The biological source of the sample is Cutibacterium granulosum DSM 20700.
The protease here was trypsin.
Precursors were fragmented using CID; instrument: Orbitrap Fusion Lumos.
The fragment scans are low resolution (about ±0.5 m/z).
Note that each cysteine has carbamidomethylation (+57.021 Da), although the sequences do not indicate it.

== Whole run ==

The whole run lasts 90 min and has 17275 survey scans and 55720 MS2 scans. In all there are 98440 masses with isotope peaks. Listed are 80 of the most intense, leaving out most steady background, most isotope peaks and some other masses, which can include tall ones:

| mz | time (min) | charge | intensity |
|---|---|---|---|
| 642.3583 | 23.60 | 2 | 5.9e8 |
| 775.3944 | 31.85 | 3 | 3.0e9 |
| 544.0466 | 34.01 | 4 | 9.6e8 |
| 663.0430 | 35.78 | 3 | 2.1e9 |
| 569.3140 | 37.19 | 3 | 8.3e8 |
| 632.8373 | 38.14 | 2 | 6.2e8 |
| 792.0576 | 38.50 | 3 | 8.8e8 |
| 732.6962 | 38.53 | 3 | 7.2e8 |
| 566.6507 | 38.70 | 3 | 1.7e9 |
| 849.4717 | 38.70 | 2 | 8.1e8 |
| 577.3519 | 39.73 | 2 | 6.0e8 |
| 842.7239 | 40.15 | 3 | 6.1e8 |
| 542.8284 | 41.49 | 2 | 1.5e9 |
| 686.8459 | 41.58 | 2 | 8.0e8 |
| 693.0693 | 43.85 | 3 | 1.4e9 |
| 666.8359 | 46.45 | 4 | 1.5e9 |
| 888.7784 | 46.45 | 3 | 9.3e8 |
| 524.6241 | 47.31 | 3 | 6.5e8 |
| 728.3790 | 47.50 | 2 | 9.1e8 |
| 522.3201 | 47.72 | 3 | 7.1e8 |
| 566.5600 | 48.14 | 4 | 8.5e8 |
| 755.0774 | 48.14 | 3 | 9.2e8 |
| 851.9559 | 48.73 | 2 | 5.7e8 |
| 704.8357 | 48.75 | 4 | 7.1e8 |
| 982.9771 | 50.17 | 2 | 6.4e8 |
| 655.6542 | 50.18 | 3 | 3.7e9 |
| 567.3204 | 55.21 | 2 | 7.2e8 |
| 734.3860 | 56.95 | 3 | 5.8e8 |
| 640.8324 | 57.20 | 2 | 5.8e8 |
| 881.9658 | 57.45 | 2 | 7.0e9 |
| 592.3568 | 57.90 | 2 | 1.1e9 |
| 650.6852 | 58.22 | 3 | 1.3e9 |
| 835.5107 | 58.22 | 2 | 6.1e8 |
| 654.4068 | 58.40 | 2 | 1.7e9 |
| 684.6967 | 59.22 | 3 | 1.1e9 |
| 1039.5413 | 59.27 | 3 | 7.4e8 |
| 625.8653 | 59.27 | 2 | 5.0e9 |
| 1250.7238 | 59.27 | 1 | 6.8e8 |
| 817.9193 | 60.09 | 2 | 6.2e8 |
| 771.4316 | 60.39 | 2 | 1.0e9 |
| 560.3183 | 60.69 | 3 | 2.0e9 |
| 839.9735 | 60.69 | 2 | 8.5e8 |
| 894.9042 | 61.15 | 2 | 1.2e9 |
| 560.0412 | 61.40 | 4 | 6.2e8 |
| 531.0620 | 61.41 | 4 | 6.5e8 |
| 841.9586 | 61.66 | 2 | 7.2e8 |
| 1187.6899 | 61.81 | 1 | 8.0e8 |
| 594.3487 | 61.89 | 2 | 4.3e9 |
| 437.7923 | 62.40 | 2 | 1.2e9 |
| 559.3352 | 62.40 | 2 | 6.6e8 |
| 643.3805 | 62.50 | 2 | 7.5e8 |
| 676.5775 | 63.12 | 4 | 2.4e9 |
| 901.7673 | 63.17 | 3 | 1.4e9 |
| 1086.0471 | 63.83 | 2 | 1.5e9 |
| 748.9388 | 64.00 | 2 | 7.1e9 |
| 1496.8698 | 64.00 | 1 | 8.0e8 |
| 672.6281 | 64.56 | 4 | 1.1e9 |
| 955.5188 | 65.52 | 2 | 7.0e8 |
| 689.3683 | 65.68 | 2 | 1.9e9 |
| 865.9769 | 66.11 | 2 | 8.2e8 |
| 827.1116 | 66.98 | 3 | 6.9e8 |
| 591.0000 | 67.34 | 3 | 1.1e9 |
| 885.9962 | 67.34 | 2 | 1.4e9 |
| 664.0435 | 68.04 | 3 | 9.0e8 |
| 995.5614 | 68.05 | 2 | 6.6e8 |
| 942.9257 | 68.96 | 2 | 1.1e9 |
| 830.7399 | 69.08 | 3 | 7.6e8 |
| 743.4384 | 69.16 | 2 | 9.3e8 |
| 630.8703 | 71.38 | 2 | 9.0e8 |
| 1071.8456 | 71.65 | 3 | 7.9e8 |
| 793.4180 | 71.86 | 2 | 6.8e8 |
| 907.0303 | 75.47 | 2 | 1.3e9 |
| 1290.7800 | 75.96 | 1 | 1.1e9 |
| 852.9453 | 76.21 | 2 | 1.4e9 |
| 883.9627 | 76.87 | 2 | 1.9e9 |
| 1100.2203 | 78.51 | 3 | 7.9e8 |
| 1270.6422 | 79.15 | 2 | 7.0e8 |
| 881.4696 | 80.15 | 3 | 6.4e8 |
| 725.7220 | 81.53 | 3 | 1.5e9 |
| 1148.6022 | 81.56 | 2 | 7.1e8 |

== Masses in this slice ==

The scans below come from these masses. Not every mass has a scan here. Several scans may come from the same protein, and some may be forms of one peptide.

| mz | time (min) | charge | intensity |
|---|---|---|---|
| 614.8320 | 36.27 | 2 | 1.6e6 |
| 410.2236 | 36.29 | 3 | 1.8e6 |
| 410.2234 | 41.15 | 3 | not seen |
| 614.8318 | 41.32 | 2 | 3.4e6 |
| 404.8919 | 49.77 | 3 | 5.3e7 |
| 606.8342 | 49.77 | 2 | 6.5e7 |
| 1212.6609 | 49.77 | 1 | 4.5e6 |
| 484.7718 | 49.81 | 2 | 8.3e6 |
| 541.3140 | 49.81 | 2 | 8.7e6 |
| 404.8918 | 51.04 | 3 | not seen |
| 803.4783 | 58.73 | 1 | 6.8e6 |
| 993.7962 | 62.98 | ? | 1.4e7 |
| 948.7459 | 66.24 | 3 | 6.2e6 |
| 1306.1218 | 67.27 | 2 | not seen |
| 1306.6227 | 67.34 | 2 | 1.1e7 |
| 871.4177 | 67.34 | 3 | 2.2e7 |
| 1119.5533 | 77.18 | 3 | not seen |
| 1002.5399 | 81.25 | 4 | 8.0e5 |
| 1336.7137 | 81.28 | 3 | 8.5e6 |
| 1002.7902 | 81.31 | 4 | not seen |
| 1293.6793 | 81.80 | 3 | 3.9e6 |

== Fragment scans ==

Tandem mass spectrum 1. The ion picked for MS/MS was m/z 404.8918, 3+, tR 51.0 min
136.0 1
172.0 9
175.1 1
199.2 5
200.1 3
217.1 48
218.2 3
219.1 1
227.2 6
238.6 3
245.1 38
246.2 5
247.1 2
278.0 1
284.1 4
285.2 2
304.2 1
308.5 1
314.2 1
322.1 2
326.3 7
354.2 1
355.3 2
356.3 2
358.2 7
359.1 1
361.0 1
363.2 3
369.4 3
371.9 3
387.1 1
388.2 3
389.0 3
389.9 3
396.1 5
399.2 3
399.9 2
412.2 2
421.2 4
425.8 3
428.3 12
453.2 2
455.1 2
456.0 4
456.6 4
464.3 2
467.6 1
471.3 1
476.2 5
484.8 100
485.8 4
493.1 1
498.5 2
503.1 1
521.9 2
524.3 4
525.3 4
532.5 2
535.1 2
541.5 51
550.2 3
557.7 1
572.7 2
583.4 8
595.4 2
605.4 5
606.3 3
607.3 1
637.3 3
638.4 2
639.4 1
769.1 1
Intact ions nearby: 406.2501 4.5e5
Fragment matches: y3 (363.2) | y4 (476.2) | y4^2+ (238.6) | y5 (605.4) | y6^2+ (371.9) | y7^2+ (428.3) | y8^2+ (484.8) | y9^2+ (541.5) | b2 (245.1) | b3 (358.2) | b6^2+ (369.4) | b7^2+ (425.8) | a2 (217.1) | b3 M+1 (359.1)
Possible sequences:
- MLIIHEIMGR (99%)
Source protein: Pyrophosphate--fructose 6-phosphate 1-phosphotransferase (pfp, U1FG64)

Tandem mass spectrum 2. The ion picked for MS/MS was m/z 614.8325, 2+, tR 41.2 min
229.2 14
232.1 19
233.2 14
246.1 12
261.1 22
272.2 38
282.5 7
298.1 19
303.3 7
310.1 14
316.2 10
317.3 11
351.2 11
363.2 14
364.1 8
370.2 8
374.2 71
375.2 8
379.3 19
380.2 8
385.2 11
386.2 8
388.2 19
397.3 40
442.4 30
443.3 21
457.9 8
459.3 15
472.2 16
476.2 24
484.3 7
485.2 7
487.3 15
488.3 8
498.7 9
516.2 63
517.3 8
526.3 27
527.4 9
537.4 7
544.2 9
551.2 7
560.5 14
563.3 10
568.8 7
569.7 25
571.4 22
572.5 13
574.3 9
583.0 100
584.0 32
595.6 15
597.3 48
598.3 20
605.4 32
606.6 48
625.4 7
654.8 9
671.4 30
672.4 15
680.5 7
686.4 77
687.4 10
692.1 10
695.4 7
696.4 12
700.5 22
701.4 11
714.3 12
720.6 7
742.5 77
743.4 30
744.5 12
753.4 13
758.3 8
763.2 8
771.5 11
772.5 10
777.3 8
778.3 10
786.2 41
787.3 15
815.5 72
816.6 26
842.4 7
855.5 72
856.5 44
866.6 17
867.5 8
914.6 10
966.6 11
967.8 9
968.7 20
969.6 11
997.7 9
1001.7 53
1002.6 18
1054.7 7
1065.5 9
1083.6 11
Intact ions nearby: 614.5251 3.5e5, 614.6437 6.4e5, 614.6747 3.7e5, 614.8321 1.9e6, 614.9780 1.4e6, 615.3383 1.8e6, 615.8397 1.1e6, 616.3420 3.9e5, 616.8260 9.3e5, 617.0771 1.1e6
Relative to scan 1, this peptide measures about 16.00 Da heavier. Recurring here: that scan's y3, y4 and y5. Shifted by that mass: that scan's b2 to 261.1, b3 to 374.2.
Fragment matches: y2 (232.1) | y3 (363.2) | y4 (476.2) | y5 (605.4) | y5^2+ (303.3) | y6 (742.5) | y7 (855.5) | y8 (968.7) | b2 (261.1) | b3 (374.2) | b4 (487.3) | b6 (753.4) | b7 (866.6) | b9 (1054.7) | a4 (459.3) | b3 M+1 (375.2) | y6 M+1 (743.4) | y7 M+1 (856.5) | b7 M+1 (867.5) | y8 M+1 (969.6)
Possible sequences:
- M(ox)LIIHEIMGR (99%)
Source protein: Pyrophosphate--fructose 6-phosphate 1-phosphotransferase (pfp, U1FG64)

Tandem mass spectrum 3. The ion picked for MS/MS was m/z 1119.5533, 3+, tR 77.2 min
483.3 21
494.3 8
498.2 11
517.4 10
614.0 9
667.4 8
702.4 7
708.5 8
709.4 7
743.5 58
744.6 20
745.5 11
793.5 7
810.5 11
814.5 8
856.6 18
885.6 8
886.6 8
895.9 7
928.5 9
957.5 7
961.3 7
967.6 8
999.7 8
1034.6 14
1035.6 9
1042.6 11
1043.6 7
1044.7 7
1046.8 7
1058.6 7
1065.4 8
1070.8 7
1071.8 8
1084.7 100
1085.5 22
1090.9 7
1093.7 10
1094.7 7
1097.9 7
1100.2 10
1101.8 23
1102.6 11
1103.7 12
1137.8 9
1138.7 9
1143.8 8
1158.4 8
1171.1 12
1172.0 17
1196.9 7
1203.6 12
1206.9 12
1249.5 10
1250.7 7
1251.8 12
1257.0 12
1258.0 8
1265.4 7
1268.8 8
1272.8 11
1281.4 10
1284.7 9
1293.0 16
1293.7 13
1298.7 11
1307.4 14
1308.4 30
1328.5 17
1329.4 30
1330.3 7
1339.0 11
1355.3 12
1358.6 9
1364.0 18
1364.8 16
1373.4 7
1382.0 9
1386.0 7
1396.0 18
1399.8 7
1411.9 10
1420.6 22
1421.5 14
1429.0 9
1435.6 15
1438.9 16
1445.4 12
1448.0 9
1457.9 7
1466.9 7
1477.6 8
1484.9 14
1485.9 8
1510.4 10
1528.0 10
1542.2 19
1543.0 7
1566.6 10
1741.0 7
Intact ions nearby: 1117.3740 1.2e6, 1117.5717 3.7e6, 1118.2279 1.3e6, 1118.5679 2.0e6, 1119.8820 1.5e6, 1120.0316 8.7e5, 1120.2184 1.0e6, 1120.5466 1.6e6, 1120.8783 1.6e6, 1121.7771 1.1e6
Fragment matches: y5 (517.4) | y7 (743.5) | y8 (856.6) | y9 (1042.6) | y11 (1298.7) | y13 (1484.9) | y15^2+ (885.6) | y20^2+ (1171.1) | y21^2+ (1206.9) | y22^2+ (1257.0) | y23^2+ (1293.0) | y24^2+ (1328.5) | y25^2+ (1364.0) | y28^2+ (1542.2) | b6 (702.4) | b26^2+ (1477.6) | y13-18 (1466.9) | y26^2+ or b25^2+ (1420.6) | y7 M+1 (744.6) | y9 M+1 (1043.6) | y13 M+1 (1485.9)
Possible sequences:
- NCGWLAAATAAEYHAWVGEQQWLPEIGLSK (90%)
Source protein: Pyrophosphate--fructose 6-phosphate 1-phosphotransferase (pfp, U1FG64)

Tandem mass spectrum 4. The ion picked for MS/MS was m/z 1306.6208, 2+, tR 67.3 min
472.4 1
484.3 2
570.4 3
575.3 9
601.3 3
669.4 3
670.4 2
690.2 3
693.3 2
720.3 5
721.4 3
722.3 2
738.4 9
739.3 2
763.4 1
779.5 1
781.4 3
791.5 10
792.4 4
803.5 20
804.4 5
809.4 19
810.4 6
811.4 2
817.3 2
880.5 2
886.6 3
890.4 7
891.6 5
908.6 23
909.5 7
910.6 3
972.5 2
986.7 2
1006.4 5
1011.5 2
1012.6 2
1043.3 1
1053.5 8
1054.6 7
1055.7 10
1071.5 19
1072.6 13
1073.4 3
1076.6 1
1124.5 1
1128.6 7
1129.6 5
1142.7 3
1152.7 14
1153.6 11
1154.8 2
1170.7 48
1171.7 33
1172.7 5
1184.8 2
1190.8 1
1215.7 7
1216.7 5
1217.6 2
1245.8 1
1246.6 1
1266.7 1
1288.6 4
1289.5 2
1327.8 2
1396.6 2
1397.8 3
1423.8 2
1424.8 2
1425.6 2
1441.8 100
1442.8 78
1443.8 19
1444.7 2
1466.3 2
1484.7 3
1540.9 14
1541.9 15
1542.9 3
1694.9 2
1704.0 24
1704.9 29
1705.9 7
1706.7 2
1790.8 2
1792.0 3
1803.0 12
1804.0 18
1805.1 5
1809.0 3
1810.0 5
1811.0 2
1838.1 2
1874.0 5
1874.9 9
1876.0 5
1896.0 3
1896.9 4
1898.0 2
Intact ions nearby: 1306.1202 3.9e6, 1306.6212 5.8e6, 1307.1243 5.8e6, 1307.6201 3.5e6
Fragment matches: y5 (575.3) | y6 (690.2) | y7 (803.5) | y10 (1128.6) | y11 (1215.7) | y13 (1441.8) | y14 (1540.9) | y15 (1704.0) | y16 (1803.0) | y17 (1874.0) | y19^2+ (1055.7) | b5 (601.3) | b6 (738.4) | b7 (809.4) | b8 (908.6) | b9 (1071.5) | b10 (1170.7) | b16 (1809.0) | b6-18 (720.3) | b7-18 (791.5) | b8-18 (890.4) | b9-18 (1053.5) | b10-18 (1152.7) | a7 (781.4) | a10 (1142.7) | b6 M+1 (739.3) | y7 M+1 (804.4) | b7 M+1 (810.4) | b8-18 M+1 (891.6) | b8 M+1 (909.5) | b9 M+1 (1072.6) | y10 M+1 (1129.6) | b10-18 M+1 (1153.6) | b10 M+1 (1171.7) | y11 M+1 (1216.7) | y13 M+1 (1442.8) | y14 M+1 (1541.9) | y15 M+1 (1704.9)
Possible sequences:
- EAWDVHAVYVPESPLDLDAEAER at M+1 (99%)
Source protein: Pyrophosphate--fructose 6-phosphate 1-phosphotransferase (pfp, U1FG64)

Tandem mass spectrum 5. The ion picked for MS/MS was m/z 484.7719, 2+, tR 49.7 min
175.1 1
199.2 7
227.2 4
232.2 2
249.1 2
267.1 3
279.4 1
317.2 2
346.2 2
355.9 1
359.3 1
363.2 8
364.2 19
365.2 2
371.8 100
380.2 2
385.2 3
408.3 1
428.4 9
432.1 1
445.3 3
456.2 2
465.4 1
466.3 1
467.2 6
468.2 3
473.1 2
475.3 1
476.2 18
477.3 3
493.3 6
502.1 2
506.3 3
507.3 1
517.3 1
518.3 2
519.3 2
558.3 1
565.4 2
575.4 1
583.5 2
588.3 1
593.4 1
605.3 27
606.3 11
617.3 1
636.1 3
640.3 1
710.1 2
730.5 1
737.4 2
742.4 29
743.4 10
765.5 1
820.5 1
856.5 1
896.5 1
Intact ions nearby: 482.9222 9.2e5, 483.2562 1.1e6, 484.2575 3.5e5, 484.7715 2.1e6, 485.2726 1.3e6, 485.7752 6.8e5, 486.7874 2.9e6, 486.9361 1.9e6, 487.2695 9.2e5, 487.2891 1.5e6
Against scan 1, this peptide measures about 244.12 Da lighter. Recurring here: that scan's y3, y4, y5, y6^2+ and y7^2+.
Fragment matches: y2 (232.2) | y3 (363.2) | y4 (476.2) | y5 (605.3) | y6 (742.4) | y6^2+ (371.8) | y7^2+ (428.4) | b2 (227.2) | b3 (364.2) | b4 (493.3) | b6 (737.4) | a2 (199.2) | b3 M+1 (365.2) | y4 M+1 (477.3) | y6 M+1 (743.4)
Possible sequences:
- IIHEIMGR (99%)
Source protein: Pyrophosphate--fructose 6-phosphate 1-phosphotransferase (pfp, U1FG64)

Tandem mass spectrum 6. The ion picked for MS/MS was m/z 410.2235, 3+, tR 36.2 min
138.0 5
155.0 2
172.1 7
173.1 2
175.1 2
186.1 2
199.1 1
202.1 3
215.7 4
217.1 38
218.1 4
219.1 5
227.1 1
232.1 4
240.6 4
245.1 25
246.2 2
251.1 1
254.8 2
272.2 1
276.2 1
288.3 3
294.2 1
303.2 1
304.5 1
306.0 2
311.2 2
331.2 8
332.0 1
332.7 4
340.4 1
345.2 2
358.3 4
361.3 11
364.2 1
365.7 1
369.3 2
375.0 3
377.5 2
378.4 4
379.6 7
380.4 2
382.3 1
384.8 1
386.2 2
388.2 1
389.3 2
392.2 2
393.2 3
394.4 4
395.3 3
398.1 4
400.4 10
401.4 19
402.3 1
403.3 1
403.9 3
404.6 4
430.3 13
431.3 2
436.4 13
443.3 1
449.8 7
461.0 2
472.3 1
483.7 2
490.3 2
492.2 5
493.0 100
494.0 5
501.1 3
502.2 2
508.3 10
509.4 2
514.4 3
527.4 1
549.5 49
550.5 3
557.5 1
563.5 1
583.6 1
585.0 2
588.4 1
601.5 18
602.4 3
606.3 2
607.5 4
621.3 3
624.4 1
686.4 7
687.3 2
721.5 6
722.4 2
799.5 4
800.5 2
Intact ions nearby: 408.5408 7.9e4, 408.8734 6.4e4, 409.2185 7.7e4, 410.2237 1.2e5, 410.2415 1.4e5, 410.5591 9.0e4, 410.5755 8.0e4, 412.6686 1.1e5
Against scan 1, the neutral mass is about 16.00 Da heavier. The peaks in common include that scan's b2 and b3. Shifted by that mass, divided by the ion's charge: that scan's y4 to 492.2, y5 to 621.3, y7^2+ to 436.4, y8^2+ to 493.0, y9^2+ to 549.5.
Fragment matches: y2 (232.1) | y4 (492.2) | y5 (621.3) | y5^2+ (311.2) | y7^2+ (436.4) | y8^2+ (493.0) | y9^2+ (549.5) | b2 (245.1) | b3 (358.3) | a2 (217.1)
Possible sequences:
- MLIIHEIM(ox)GR (95%)
Source protein: Pyrophosphate--fructose 6-phosphate 1-phosphotransferase (pfp, U1FG64)

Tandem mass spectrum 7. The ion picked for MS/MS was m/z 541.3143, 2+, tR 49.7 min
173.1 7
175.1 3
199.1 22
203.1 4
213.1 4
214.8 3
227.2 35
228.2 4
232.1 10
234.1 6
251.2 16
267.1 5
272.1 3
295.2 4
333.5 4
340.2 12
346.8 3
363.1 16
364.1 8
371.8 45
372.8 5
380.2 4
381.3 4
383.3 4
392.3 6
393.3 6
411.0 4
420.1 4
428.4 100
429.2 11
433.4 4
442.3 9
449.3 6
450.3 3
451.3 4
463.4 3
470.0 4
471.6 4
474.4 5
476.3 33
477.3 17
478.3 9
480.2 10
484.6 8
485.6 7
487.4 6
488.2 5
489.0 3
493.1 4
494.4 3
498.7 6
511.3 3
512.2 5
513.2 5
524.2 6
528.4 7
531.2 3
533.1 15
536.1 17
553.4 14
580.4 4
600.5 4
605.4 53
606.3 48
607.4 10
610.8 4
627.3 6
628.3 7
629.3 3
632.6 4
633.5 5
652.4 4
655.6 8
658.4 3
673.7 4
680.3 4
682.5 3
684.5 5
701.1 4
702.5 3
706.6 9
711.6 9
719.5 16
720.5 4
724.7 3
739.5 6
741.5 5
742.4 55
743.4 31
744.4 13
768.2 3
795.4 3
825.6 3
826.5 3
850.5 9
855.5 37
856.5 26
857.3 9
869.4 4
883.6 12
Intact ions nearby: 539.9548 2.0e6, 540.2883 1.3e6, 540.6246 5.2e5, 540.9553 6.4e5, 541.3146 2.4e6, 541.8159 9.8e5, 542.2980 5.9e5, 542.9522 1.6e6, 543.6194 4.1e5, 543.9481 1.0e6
Compared with scan 5, the neutral mass is about 113.08 Da heavier. The two peak together, so the shorter may have broken off the longer in the ion source. Recurring here: that scan's b2, y2, y3, y4, y5, y6, y6^2+ and y7^2+. Moved by the same mass: that scan's b6 to 850.5 (b7 here).
Fragment matches: y1 (175.1) | y2 (232.1) | y3 (363.1) | y4 (476.3) | y5 (605.4) | y6 (742.4) | y6^2+ (371.8) | y7 (855.5) | y7^2+ (428.4) | b2 (227.2) | b3 (340.2) | b6 (719.5) | b7 (850.5) | a2 (199.1) | prec-17^2+ (533.1) | b6 M+1 (720.5) | y6 M+1 (743.4) | y7 M+1 (856.5)
Possible sequences:
- LIIHEIMGR (99%)
Source protein: Pyrophosphate--fructose 6-phosphate 1-phosphotransferase (pfp, U1FG64)

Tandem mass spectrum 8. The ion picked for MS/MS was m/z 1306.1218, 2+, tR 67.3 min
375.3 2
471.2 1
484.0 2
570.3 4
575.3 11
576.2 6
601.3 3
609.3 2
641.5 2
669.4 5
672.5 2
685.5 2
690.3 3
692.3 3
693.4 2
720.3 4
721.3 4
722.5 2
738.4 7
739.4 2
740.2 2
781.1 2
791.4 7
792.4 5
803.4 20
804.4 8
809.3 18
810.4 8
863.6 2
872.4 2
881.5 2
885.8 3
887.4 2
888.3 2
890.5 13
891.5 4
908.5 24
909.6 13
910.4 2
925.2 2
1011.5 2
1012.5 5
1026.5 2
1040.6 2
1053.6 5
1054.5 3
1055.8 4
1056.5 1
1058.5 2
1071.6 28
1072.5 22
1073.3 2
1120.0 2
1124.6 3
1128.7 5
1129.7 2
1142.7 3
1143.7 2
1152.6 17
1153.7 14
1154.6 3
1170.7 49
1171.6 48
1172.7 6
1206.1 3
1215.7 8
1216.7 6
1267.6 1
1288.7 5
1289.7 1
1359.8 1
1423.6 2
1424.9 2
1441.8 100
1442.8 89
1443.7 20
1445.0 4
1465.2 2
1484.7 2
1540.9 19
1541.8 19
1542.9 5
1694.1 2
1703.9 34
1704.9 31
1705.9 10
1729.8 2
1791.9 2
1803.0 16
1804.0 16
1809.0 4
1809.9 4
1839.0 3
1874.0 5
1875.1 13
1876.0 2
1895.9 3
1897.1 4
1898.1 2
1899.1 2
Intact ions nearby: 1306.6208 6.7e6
Fragment matches: y3 (375.3) | y5 (575.3) | y6 (690.3) | y7 (803.4) | y10 (1128.7) | y11 (1215.7) | y13 (1441.8) | y14 (1540.9) | y15 (1703.9) | y16 (1803.0) | y17 (1874.0) | y19^2+ (1055.8) | b5 (601.3) | b6 (738.4) | b7 (809.3) | b8 (908.5) | b9 (1071.6) | b10 (1170.7) | b15 (1694.1) | b16 (1809.0) | b6-18 (720.3) | b7-18 (791.4) | b8-18 (890.5) | b9-18 (1053.6) | b10-18 (1152.6) | a10 (1142.7) | b6 M+1 (739.4) | y7 M+1 (804.4) | b7 M+1 (810.4) | b8 M+1 (909.6) | b9-18 M+1 (1054.5) | b9 M+1 (1072.5) | y10 M+1 (1129.7) | b10-18 M+1 (1153.7) | y11 M+1 (1216.7) | y13 M+1 (1442.8) | y14 M+1 (1541.8) | y15 M+1 (1704.9) | y16 M+1 (1804.0) | b16 M+1 (1809.9)
Possible sequences:
- EAWDVHAVYVPESPLDLDAEAER (99%)
Source protein: Pyrophosphate--fructose 6-phosphate 1-phosphotransferase (pfp, U1FG64)

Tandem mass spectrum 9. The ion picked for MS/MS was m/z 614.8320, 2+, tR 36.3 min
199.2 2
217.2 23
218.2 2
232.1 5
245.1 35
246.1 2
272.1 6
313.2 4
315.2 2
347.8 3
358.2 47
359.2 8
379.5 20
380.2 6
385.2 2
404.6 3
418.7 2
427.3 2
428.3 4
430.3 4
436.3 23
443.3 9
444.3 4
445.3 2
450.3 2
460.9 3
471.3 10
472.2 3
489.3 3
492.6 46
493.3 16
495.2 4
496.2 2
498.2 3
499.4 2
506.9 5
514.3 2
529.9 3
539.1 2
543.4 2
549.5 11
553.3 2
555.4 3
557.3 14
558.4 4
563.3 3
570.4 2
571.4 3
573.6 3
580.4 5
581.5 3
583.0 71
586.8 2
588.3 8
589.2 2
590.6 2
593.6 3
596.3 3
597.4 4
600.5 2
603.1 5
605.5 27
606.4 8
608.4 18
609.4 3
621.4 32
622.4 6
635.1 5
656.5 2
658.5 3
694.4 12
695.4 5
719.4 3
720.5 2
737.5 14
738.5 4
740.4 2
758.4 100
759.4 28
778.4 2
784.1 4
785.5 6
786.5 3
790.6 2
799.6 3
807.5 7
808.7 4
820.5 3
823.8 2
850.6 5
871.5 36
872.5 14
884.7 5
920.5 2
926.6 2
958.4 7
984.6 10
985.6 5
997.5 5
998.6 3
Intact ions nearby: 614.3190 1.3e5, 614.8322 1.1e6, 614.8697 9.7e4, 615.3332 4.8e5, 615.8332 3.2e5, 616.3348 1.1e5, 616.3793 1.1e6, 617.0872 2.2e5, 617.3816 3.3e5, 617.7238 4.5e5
Same neutral mass as scan 6, in a different charge state and at about the same time. Recurring here: scan 6's b2, b3, y2, y5, y7^2+ and y9^2+.
Fragment matches: y2 (232.1) | y5 (621.4) | y6 (758.4) | y7 (871.5) | y7^2+ (436.3) | y8 (984.6) | y9^2+ (549.5) | b2 (245.1) | b3 (358.2) | b4 (471.3) | b5 (608.4) | b6 (737.5) | b7 (850.6) | b8 (997.5) | y6-18 (740.4) | b6-18 (719.4) | a2 (217.2) | a4 (443.3) | b3 M+1 (359.2) | b4 M+1 (472.2) | b5 M+1 (609.4) | y5 M+1 (622.4) | b6 M+1 (738.5) | y6 M+1 (759.4) | y7 M+1 (872.5) | y8 M+1 (985.6) | b8 M+1 (998.6)
Possible sequences:
- MLIIHEIM(ox)GR (99%)
Source protein: Pyrophosphate--fructose 6-phosphate 1-phosphotransferase (pfp, U1FG64)

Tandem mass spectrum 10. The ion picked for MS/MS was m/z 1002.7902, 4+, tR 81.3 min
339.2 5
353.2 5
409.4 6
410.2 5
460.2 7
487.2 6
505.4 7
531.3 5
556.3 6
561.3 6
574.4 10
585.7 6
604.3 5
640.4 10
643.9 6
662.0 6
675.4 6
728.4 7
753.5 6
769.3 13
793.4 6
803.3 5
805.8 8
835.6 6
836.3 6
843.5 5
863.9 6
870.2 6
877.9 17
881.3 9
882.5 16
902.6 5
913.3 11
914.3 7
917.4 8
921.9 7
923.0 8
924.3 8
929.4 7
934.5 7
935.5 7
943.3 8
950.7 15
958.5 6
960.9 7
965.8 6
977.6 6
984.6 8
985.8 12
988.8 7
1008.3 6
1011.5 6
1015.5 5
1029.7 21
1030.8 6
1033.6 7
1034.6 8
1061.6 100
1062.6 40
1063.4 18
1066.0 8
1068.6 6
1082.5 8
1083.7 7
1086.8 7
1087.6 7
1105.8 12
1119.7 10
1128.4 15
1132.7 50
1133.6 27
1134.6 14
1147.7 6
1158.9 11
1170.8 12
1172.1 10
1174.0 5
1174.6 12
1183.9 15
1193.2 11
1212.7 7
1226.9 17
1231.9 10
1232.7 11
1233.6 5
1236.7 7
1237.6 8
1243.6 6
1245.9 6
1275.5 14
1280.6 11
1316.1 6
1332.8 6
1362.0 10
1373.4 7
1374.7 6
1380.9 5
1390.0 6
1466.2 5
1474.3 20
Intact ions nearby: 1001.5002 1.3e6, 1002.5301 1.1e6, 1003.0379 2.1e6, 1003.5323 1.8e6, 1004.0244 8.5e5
Fragment matches: y7 (835.6) | y9 (1061.6) | y10 (1132.7) | y11 (1231.9) | b10 (958.5) | b11 (1029.7) | b20^2+ (950.7) | b23^2+ (1128.4) | b29^2+ (1474.3) | b19-18^2+ (913.3) | b24-18^2+ (1183.9) | b11 M+1 (1030.8) | y9 M+1 (1062.6) | y10 M+1 (1133.6)
Possible sequences:
- KVALLTAGGFAPCLSTAIAGLIEEYTQVAPEAEIIAYR at M+1 (85%)
Source protein: Pyrophosphate--fructose 6-phosphate 1-phosphotransferase (pfp, U1FG64)

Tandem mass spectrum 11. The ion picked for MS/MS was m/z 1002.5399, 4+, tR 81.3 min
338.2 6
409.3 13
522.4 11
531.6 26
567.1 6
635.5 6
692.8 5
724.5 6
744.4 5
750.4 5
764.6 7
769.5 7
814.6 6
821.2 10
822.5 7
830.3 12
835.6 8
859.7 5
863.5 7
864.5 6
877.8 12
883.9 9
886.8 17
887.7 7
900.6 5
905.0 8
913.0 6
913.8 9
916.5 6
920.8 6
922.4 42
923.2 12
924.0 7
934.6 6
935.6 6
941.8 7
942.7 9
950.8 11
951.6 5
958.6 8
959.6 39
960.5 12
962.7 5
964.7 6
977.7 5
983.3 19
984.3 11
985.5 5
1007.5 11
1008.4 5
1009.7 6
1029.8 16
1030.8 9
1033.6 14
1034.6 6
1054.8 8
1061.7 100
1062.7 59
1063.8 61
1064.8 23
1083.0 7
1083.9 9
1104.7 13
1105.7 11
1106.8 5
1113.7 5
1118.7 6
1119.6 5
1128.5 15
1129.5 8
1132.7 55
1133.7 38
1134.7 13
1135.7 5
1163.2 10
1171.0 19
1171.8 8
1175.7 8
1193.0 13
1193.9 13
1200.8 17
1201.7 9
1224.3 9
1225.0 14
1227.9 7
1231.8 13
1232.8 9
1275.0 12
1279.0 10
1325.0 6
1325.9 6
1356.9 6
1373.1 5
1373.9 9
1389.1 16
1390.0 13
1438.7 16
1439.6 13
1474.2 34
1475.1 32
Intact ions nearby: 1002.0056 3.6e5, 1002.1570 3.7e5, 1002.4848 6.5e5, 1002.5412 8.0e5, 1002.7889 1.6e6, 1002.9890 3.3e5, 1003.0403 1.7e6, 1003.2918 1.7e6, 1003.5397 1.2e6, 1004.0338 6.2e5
Fragment matches: y2 (338.2) | y3 (409.3) | y4 (522.4) | y5 (635.5) | y6 (764.6) | y7 (835.6) | y8 (964.7) | y9 (1061.7) | y9^2+ (531.6) | y10 (1132.7) | y10^2+ (567.1) | y11 (1231.8) | y20^2+ (1118.7) | b10 (958.6) | b11 (1029.8) | b17^2+ (830.3) | b18^2+ (886.8) | b19^2+ (922.4) | b20^2+ (950.8) | b21^2+ (1007.5) | b22^2+ (1063.8) | b23^2+ (1128.5) | b24^2+ (1193.0) | b26^2+ (1325.0) | b27^2+ (1389.1) | b28^2+ (1438.7) | b29^2+ (1474.2) | b11 M+1 (1030.8) | y9 M+1 (1062.7) | y10 M+1 (1133.7) | y11 M+1 (1232.8)
Possible sequences:
- KVALLTAGGFAPCLSTAIAGLIEEYTQVAPEAEIIAYR (99%)
Source protein: Pyrophosphate--fructose 6-phosphate 1-phosphotransferase (pfp, U1FG64)

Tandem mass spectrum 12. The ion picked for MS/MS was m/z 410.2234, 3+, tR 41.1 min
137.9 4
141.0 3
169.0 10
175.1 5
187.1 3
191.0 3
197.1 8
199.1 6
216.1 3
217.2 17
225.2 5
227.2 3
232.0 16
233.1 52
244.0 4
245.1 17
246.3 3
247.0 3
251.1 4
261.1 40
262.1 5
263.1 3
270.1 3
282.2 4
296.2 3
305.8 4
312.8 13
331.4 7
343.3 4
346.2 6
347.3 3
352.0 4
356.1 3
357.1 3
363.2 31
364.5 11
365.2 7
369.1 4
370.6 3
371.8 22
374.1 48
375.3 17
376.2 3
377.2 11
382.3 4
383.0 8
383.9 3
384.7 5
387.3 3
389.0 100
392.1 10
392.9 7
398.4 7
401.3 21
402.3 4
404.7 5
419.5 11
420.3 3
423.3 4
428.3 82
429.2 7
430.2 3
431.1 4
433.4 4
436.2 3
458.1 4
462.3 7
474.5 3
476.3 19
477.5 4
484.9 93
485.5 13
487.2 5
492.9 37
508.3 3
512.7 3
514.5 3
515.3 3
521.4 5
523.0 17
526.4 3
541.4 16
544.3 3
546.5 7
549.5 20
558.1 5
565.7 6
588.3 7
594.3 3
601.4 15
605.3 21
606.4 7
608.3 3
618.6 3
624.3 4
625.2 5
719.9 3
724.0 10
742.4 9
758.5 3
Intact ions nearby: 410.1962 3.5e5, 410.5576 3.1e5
The same neutral mass as scan 2, at another charge and at about the same time. Shared peaks include that scan's b2, b3, b4, y3, y4, y5 and y6.
Fragment matches: y1 (175.1) | y3 (363.2) | y4 (476.3) | y5 (605.3) | y6 (742.4) | y6^2+ (371.8) | y7^2+ (428.3) | y8^2+ (484.9) | y9^2+ (541.4) | b2 (261.1) | b3 (374.1) | b4 (487.2) | b5 (624.3) | b5^2+ (312.8) | b6^2+ (377.2) | a2 (233.1) | b3 M+1 (375.3) | y4 M+1 (477.5) | y5 M+1 (606.4)
Possible sequences:
- M(ox)LIIHEIMGR (99%)
Source protein: Pyrophosphate--fructose 6-phosphate 1-phosphotransferase (pfp, U1FG64)

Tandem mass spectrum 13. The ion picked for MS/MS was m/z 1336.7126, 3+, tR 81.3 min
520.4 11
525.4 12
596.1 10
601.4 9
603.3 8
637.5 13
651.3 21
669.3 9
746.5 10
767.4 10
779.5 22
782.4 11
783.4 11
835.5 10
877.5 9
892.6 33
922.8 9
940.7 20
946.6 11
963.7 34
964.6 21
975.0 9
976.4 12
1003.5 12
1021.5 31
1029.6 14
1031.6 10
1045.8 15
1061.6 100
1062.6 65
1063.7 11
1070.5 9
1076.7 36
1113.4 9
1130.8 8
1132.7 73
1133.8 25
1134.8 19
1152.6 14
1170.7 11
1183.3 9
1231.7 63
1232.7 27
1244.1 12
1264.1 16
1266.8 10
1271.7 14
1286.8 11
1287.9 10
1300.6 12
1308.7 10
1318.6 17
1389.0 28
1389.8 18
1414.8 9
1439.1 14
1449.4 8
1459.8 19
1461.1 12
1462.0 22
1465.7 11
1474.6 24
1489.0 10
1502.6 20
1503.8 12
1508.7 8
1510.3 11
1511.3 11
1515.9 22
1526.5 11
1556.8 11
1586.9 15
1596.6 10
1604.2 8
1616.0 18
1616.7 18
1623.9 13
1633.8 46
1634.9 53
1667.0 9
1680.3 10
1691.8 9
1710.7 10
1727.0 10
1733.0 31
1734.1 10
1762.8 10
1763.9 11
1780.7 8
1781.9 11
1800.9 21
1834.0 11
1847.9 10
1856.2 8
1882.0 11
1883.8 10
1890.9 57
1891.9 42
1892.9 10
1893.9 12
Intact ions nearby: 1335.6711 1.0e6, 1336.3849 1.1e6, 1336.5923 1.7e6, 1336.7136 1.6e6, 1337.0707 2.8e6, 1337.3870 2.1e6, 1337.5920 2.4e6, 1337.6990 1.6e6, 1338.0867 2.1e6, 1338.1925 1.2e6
Fragment matches: y7 (835.5) | y9 (1061.6) | y10 (1132.7) | y11 (1231.7) | y14 (1623.9) | y16 (1882.0) | y36^2+ (1890.9) | b5 (525.4) | b11 (1029.6) | b13 (1286.8) | b27^2+ (1389.0) | b31^2+ (1586.9) | y6-18 (746.5) | y8-18 (946.6) | y33-18^2+ (1733.0) | b10-18 (940.7) | y9 M+1 (1062.6) | y10 M+1 (1133.8) | y11 M+1 (1232.7) | b13 M+1 (1287.9)
Possible sequences:
- KVALLTAGGFAPCLSTAIAGLIEEYTQVAPEAEIIAYR at M+1 (50%)
- KVALLTAGGFAPCLSTAIAGLIEEYTQ(deam)VAPEAEIIAYR (10%)
Deamidation and a 13C precursor both add about 1 Da.
Source protein: Pyrophosphate--fructose 6-phosphate 1-phosphotransferase (pfp, U1FG64), if the peptide is right

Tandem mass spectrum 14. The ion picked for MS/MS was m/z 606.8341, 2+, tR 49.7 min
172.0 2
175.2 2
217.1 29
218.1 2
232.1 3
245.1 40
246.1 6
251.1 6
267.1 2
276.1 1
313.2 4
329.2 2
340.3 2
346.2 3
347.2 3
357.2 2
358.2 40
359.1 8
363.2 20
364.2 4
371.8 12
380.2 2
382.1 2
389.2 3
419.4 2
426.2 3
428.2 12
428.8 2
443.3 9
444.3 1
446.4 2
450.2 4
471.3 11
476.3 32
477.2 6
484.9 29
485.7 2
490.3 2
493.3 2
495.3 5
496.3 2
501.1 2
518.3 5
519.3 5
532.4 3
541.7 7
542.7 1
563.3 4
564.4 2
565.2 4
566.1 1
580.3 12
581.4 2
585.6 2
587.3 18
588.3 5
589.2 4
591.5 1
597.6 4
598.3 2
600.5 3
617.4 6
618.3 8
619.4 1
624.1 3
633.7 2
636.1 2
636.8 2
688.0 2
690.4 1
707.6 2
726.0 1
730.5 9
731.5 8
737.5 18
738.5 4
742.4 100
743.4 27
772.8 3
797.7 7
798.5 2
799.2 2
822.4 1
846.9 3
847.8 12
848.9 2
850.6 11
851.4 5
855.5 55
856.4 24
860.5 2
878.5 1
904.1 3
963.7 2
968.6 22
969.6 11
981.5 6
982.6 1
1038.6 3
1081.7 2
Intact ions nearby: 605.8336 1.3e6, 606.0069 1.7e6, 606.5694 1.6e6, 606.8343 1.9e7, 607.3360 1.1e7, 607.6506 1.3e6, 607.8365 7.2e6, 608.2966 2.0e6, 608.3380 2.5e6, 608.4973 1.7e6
The same neutral mass as scan 1, in a different charge state. Shared peaks include that scan's b2, b3, y3, y4, y6^2+, y7^2+ and y8^2+.
Fragment matches: y2 (232.1) | y3 (363.2) | y4 (476.3) | y6 (742.4) | y6^2+ (371.8) | y7 (855.5) | y7^2+ (428.2) | y8 (968.6) | y8^2+ (484.9) | y9 (1081.7) | b2 (245.1) | b3 (358.2) | b4 (471.3) | b6 (737.5) | b7 (850.6) | b8 (981.5) | b9 (1038.6) | y3-17 (346.2) | y5-18 (587.3) | b3-18 (340.3) | a2 (217.1) | a4 (443.3) | a5 (580.3) | b3 M+1 (359.1) | y3 M+1 (364.2) | y4 M+1 (477.2) | b6 M+1 (738.5) | y6 M+1 (743.4) | b7 M+1 (851.4) | y7 M+1 (856.4) | y8 M+1 (969.6) | b8 M+1 (982.6)
Possible sequences:
- MLIIHEIMGR (99%)
Source protein: Pyrophosphate--fructose 6-phosphate 1-phosphotransferase (pfp, U1FG64)

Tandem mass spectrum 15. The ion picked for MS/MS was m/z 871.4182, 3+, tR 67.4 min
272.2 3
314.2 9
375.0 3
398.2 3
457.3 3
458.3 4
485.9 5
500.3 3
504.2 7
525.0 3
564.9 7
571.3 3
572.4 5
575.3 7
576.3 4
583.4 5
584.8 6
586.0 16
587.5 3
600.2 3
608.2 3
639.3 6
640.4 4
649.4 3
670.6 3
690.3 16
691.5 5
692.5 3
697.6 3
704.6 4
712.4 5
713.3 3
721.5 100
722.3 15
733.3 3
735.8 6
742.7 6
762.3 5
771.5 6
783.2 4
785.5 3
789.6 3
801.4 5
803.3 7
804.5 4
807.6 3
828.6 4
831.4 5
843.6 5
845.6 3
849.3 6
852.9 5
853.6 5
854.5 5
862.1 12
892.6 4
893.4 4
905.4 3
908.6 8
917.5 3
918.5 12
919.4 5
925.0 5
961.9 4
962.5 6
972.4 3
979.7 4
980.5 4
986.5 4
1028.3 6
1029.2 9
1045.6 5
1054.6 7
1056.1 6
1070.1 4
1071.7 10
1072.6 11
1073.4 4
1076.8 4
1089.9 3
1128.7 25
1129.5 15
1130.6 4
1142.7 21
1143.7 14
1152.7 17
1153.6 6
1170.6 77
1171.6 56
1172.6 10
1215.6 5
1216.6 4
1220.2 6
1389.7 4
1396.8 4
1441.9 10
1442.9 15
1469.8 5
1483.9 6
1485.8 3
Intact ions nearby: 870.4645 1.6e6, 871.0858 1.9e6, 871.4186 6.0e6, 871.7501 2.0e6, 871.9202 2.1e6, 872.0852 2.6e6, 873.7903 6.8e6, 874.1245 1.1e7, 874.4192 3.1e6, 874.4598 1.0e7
Fragment matches: y4 (504.2) | y5 (575.3) | y6 (690.3) | y8 (918.5) | y10 (1128.7) | y11 (1215.6) | y13 (1441.9) | y13^2+ (721.5) | b8 (908.6) | b9 (1071.7) | b10 (1170.6) | b10^2+ (586.0) | b12 (1396.8) | b10-18 (1152.7) | a10 (1142.7) | y6 M+1 (691.5) | y8 M+1 (919.4) | y10 M+1 (1129.5) | b10-18 M+1 (1153.6) | b10 M+1 (1171.6) | y11 M+1 (1216.6)
Possible sequences:
- EAWDVHAVYVPESPLDLDAEAER at M+1 (99%)
Source protein: Pyrophosphate--fructose 6-phosphate 1-phosphotransferase (pfp, U1FG64)

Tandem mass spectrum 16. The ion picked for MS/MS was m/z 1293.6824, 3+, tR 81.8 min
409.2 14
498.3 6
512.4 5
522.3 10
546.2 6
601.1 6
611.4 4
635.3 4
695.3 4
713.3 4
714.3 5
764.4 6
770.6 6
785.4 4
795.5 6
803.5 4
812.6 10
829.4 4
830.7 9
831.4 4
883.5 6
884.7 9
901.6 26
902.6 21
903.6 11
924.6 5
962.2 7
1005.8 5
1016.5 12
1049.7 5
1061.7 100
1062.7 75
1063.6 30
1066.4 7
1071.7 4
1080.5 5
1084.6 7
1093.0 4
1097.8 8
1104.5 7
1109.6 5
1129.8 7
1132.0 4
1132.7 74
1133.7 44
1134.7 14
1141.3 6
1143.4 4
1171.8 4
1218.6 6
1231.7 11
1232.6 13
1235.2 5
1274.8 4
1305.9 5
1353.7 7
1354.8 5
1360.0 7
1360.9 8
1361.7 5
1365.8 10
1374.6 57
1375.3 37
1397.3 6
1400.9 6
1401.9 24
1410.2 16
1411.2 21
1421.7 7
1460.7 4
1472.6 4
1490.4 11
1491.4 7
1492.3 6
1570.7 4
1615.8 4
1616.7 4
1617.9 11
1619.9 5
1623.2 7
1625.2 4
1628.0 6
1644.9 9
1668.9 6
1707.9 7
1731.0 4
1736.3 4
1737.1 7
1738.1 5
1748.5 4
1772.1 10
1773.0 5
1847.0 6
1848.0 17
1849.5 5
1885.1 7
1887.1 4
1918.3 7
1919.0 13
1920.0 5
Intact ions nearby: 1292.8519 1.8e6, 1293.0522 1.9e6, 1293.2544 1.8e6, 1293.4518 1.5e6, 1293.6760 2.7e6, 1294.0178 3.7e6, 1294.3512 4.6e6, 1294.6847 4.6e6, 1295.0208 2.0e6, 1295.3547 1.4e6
Compared with scan 11, this peptide measures about 128.11 Da lighter. Recurring here: that scan's y3, y4, y6, y9, y10 and y11. Shifted by that mass, divided by the ion's charge: scan 11's b10 to 830.7 (b9 here), b11 to 901.6 (b10 here), b28^2+ to 1374.6 (b27^2+ here), b29^2+ to 1410.2 (b28^2+ here).
Fragment matches: y3 (409.2) | y4 (522.3) | y6 (764.4) | y9 (1061.7) | y10 (1132.7) | y11 (1231.7) | y12 (1360.0) | b5 (498.3) | b9 (830.7) | b10 (901.6) | b19 (1772.1) | b20 (1885.1) | b27^2+ (1374.6) | b28^2+ (1410.2) | b10-18 (883.5) | b9-18 or y14^2+ (812.6) | y9 M+1 (1062.7) | y10 M+1 (1133.7) | b19 M+1 (1773.0)
Possible sequences:
- VALLTAGGFAPCLSTAIAGLIEEYTQVAPEAEIIAYR (90%)
Source protein: Pyrophosphate--fructose 6-phosphate 1-phosphotransferase (pfp, U1FG64)

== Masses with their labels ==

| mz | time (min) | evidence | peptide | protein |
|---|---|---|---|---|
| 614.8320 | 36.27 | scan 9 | MLIIHEIM(ox)GR | pfp |
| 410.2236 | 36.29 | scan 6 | MLIIHEIM(ox)GR | pfp |
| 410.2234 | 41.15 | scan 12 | M(ox)LIIHEIMGR | pfp |
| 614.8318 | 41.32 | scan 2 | M(ox)LIIHEIMGR | pfp |
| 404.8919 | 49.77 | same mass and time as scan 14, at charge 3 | MLIIHEIMGR | pfp |
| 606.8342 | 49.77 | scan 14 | MLIIHEIMGR | pfp |
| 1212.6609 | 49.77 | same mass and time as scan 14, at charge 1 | MLIIHEIMGR | pfp |
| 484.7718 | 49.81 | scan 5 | IIHEIMGR | pfp |
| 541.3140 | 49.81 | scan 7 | LIIHEIMGR | pfp |
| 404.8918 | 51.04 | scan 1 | MLIIHEIMGR | pfp |
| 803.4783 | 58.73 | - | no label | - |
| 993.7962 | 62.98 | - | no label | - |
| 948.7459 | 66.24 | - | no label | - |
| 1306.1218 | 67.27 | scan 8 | EAWDVHAVYVPESPLDLDAEAER | pfp |
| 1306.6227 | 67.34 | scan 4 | EAWDVHAVYVPESPLDLDAEAER at M+1 | pfp |
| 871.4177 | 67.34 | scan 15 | EAWDVHAVYVPESPLDLDAEAER at M+1 | pfp |
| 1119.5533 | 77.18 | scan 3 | NCGWLAAATAAEYHAWVGEQQWLPEIGLSK | pfp |
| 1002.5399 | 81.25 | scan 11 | KVALLTAGGFAPCLSTAIAGLIEEYTQVAPEAEIIAYR | pfp |
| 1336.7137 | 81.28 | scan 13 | KVALLTAGGFAPCLSTAIAGLIEEYTQVAPEAEIIAYR at M+1 (uncertain) | pfp, if the peptide is right |
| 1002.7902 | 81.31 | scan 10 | KVALLTAGGFAPCLSTAIAGLIEEYTQVAPEAEIIAYR at M+1 | pfp |
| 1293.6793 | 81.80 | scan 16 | VALLTAGGFAPCLSTAIAGLIEEYTQVAPEAEIIAYR | pfp |

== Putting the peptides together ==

- Scans 1, 2, 3, 4, 5, 6, 7, 8, 9, 10, 11, 12, 14, 15 and 16: 7 peptides of Pyrophosphate--fructose 6-phosphate 1-phosphotransferase (pfp, U1FG64). These scans cover residues 6-43 and 189-251 of its 400 residues. Scan 13 may belong here too.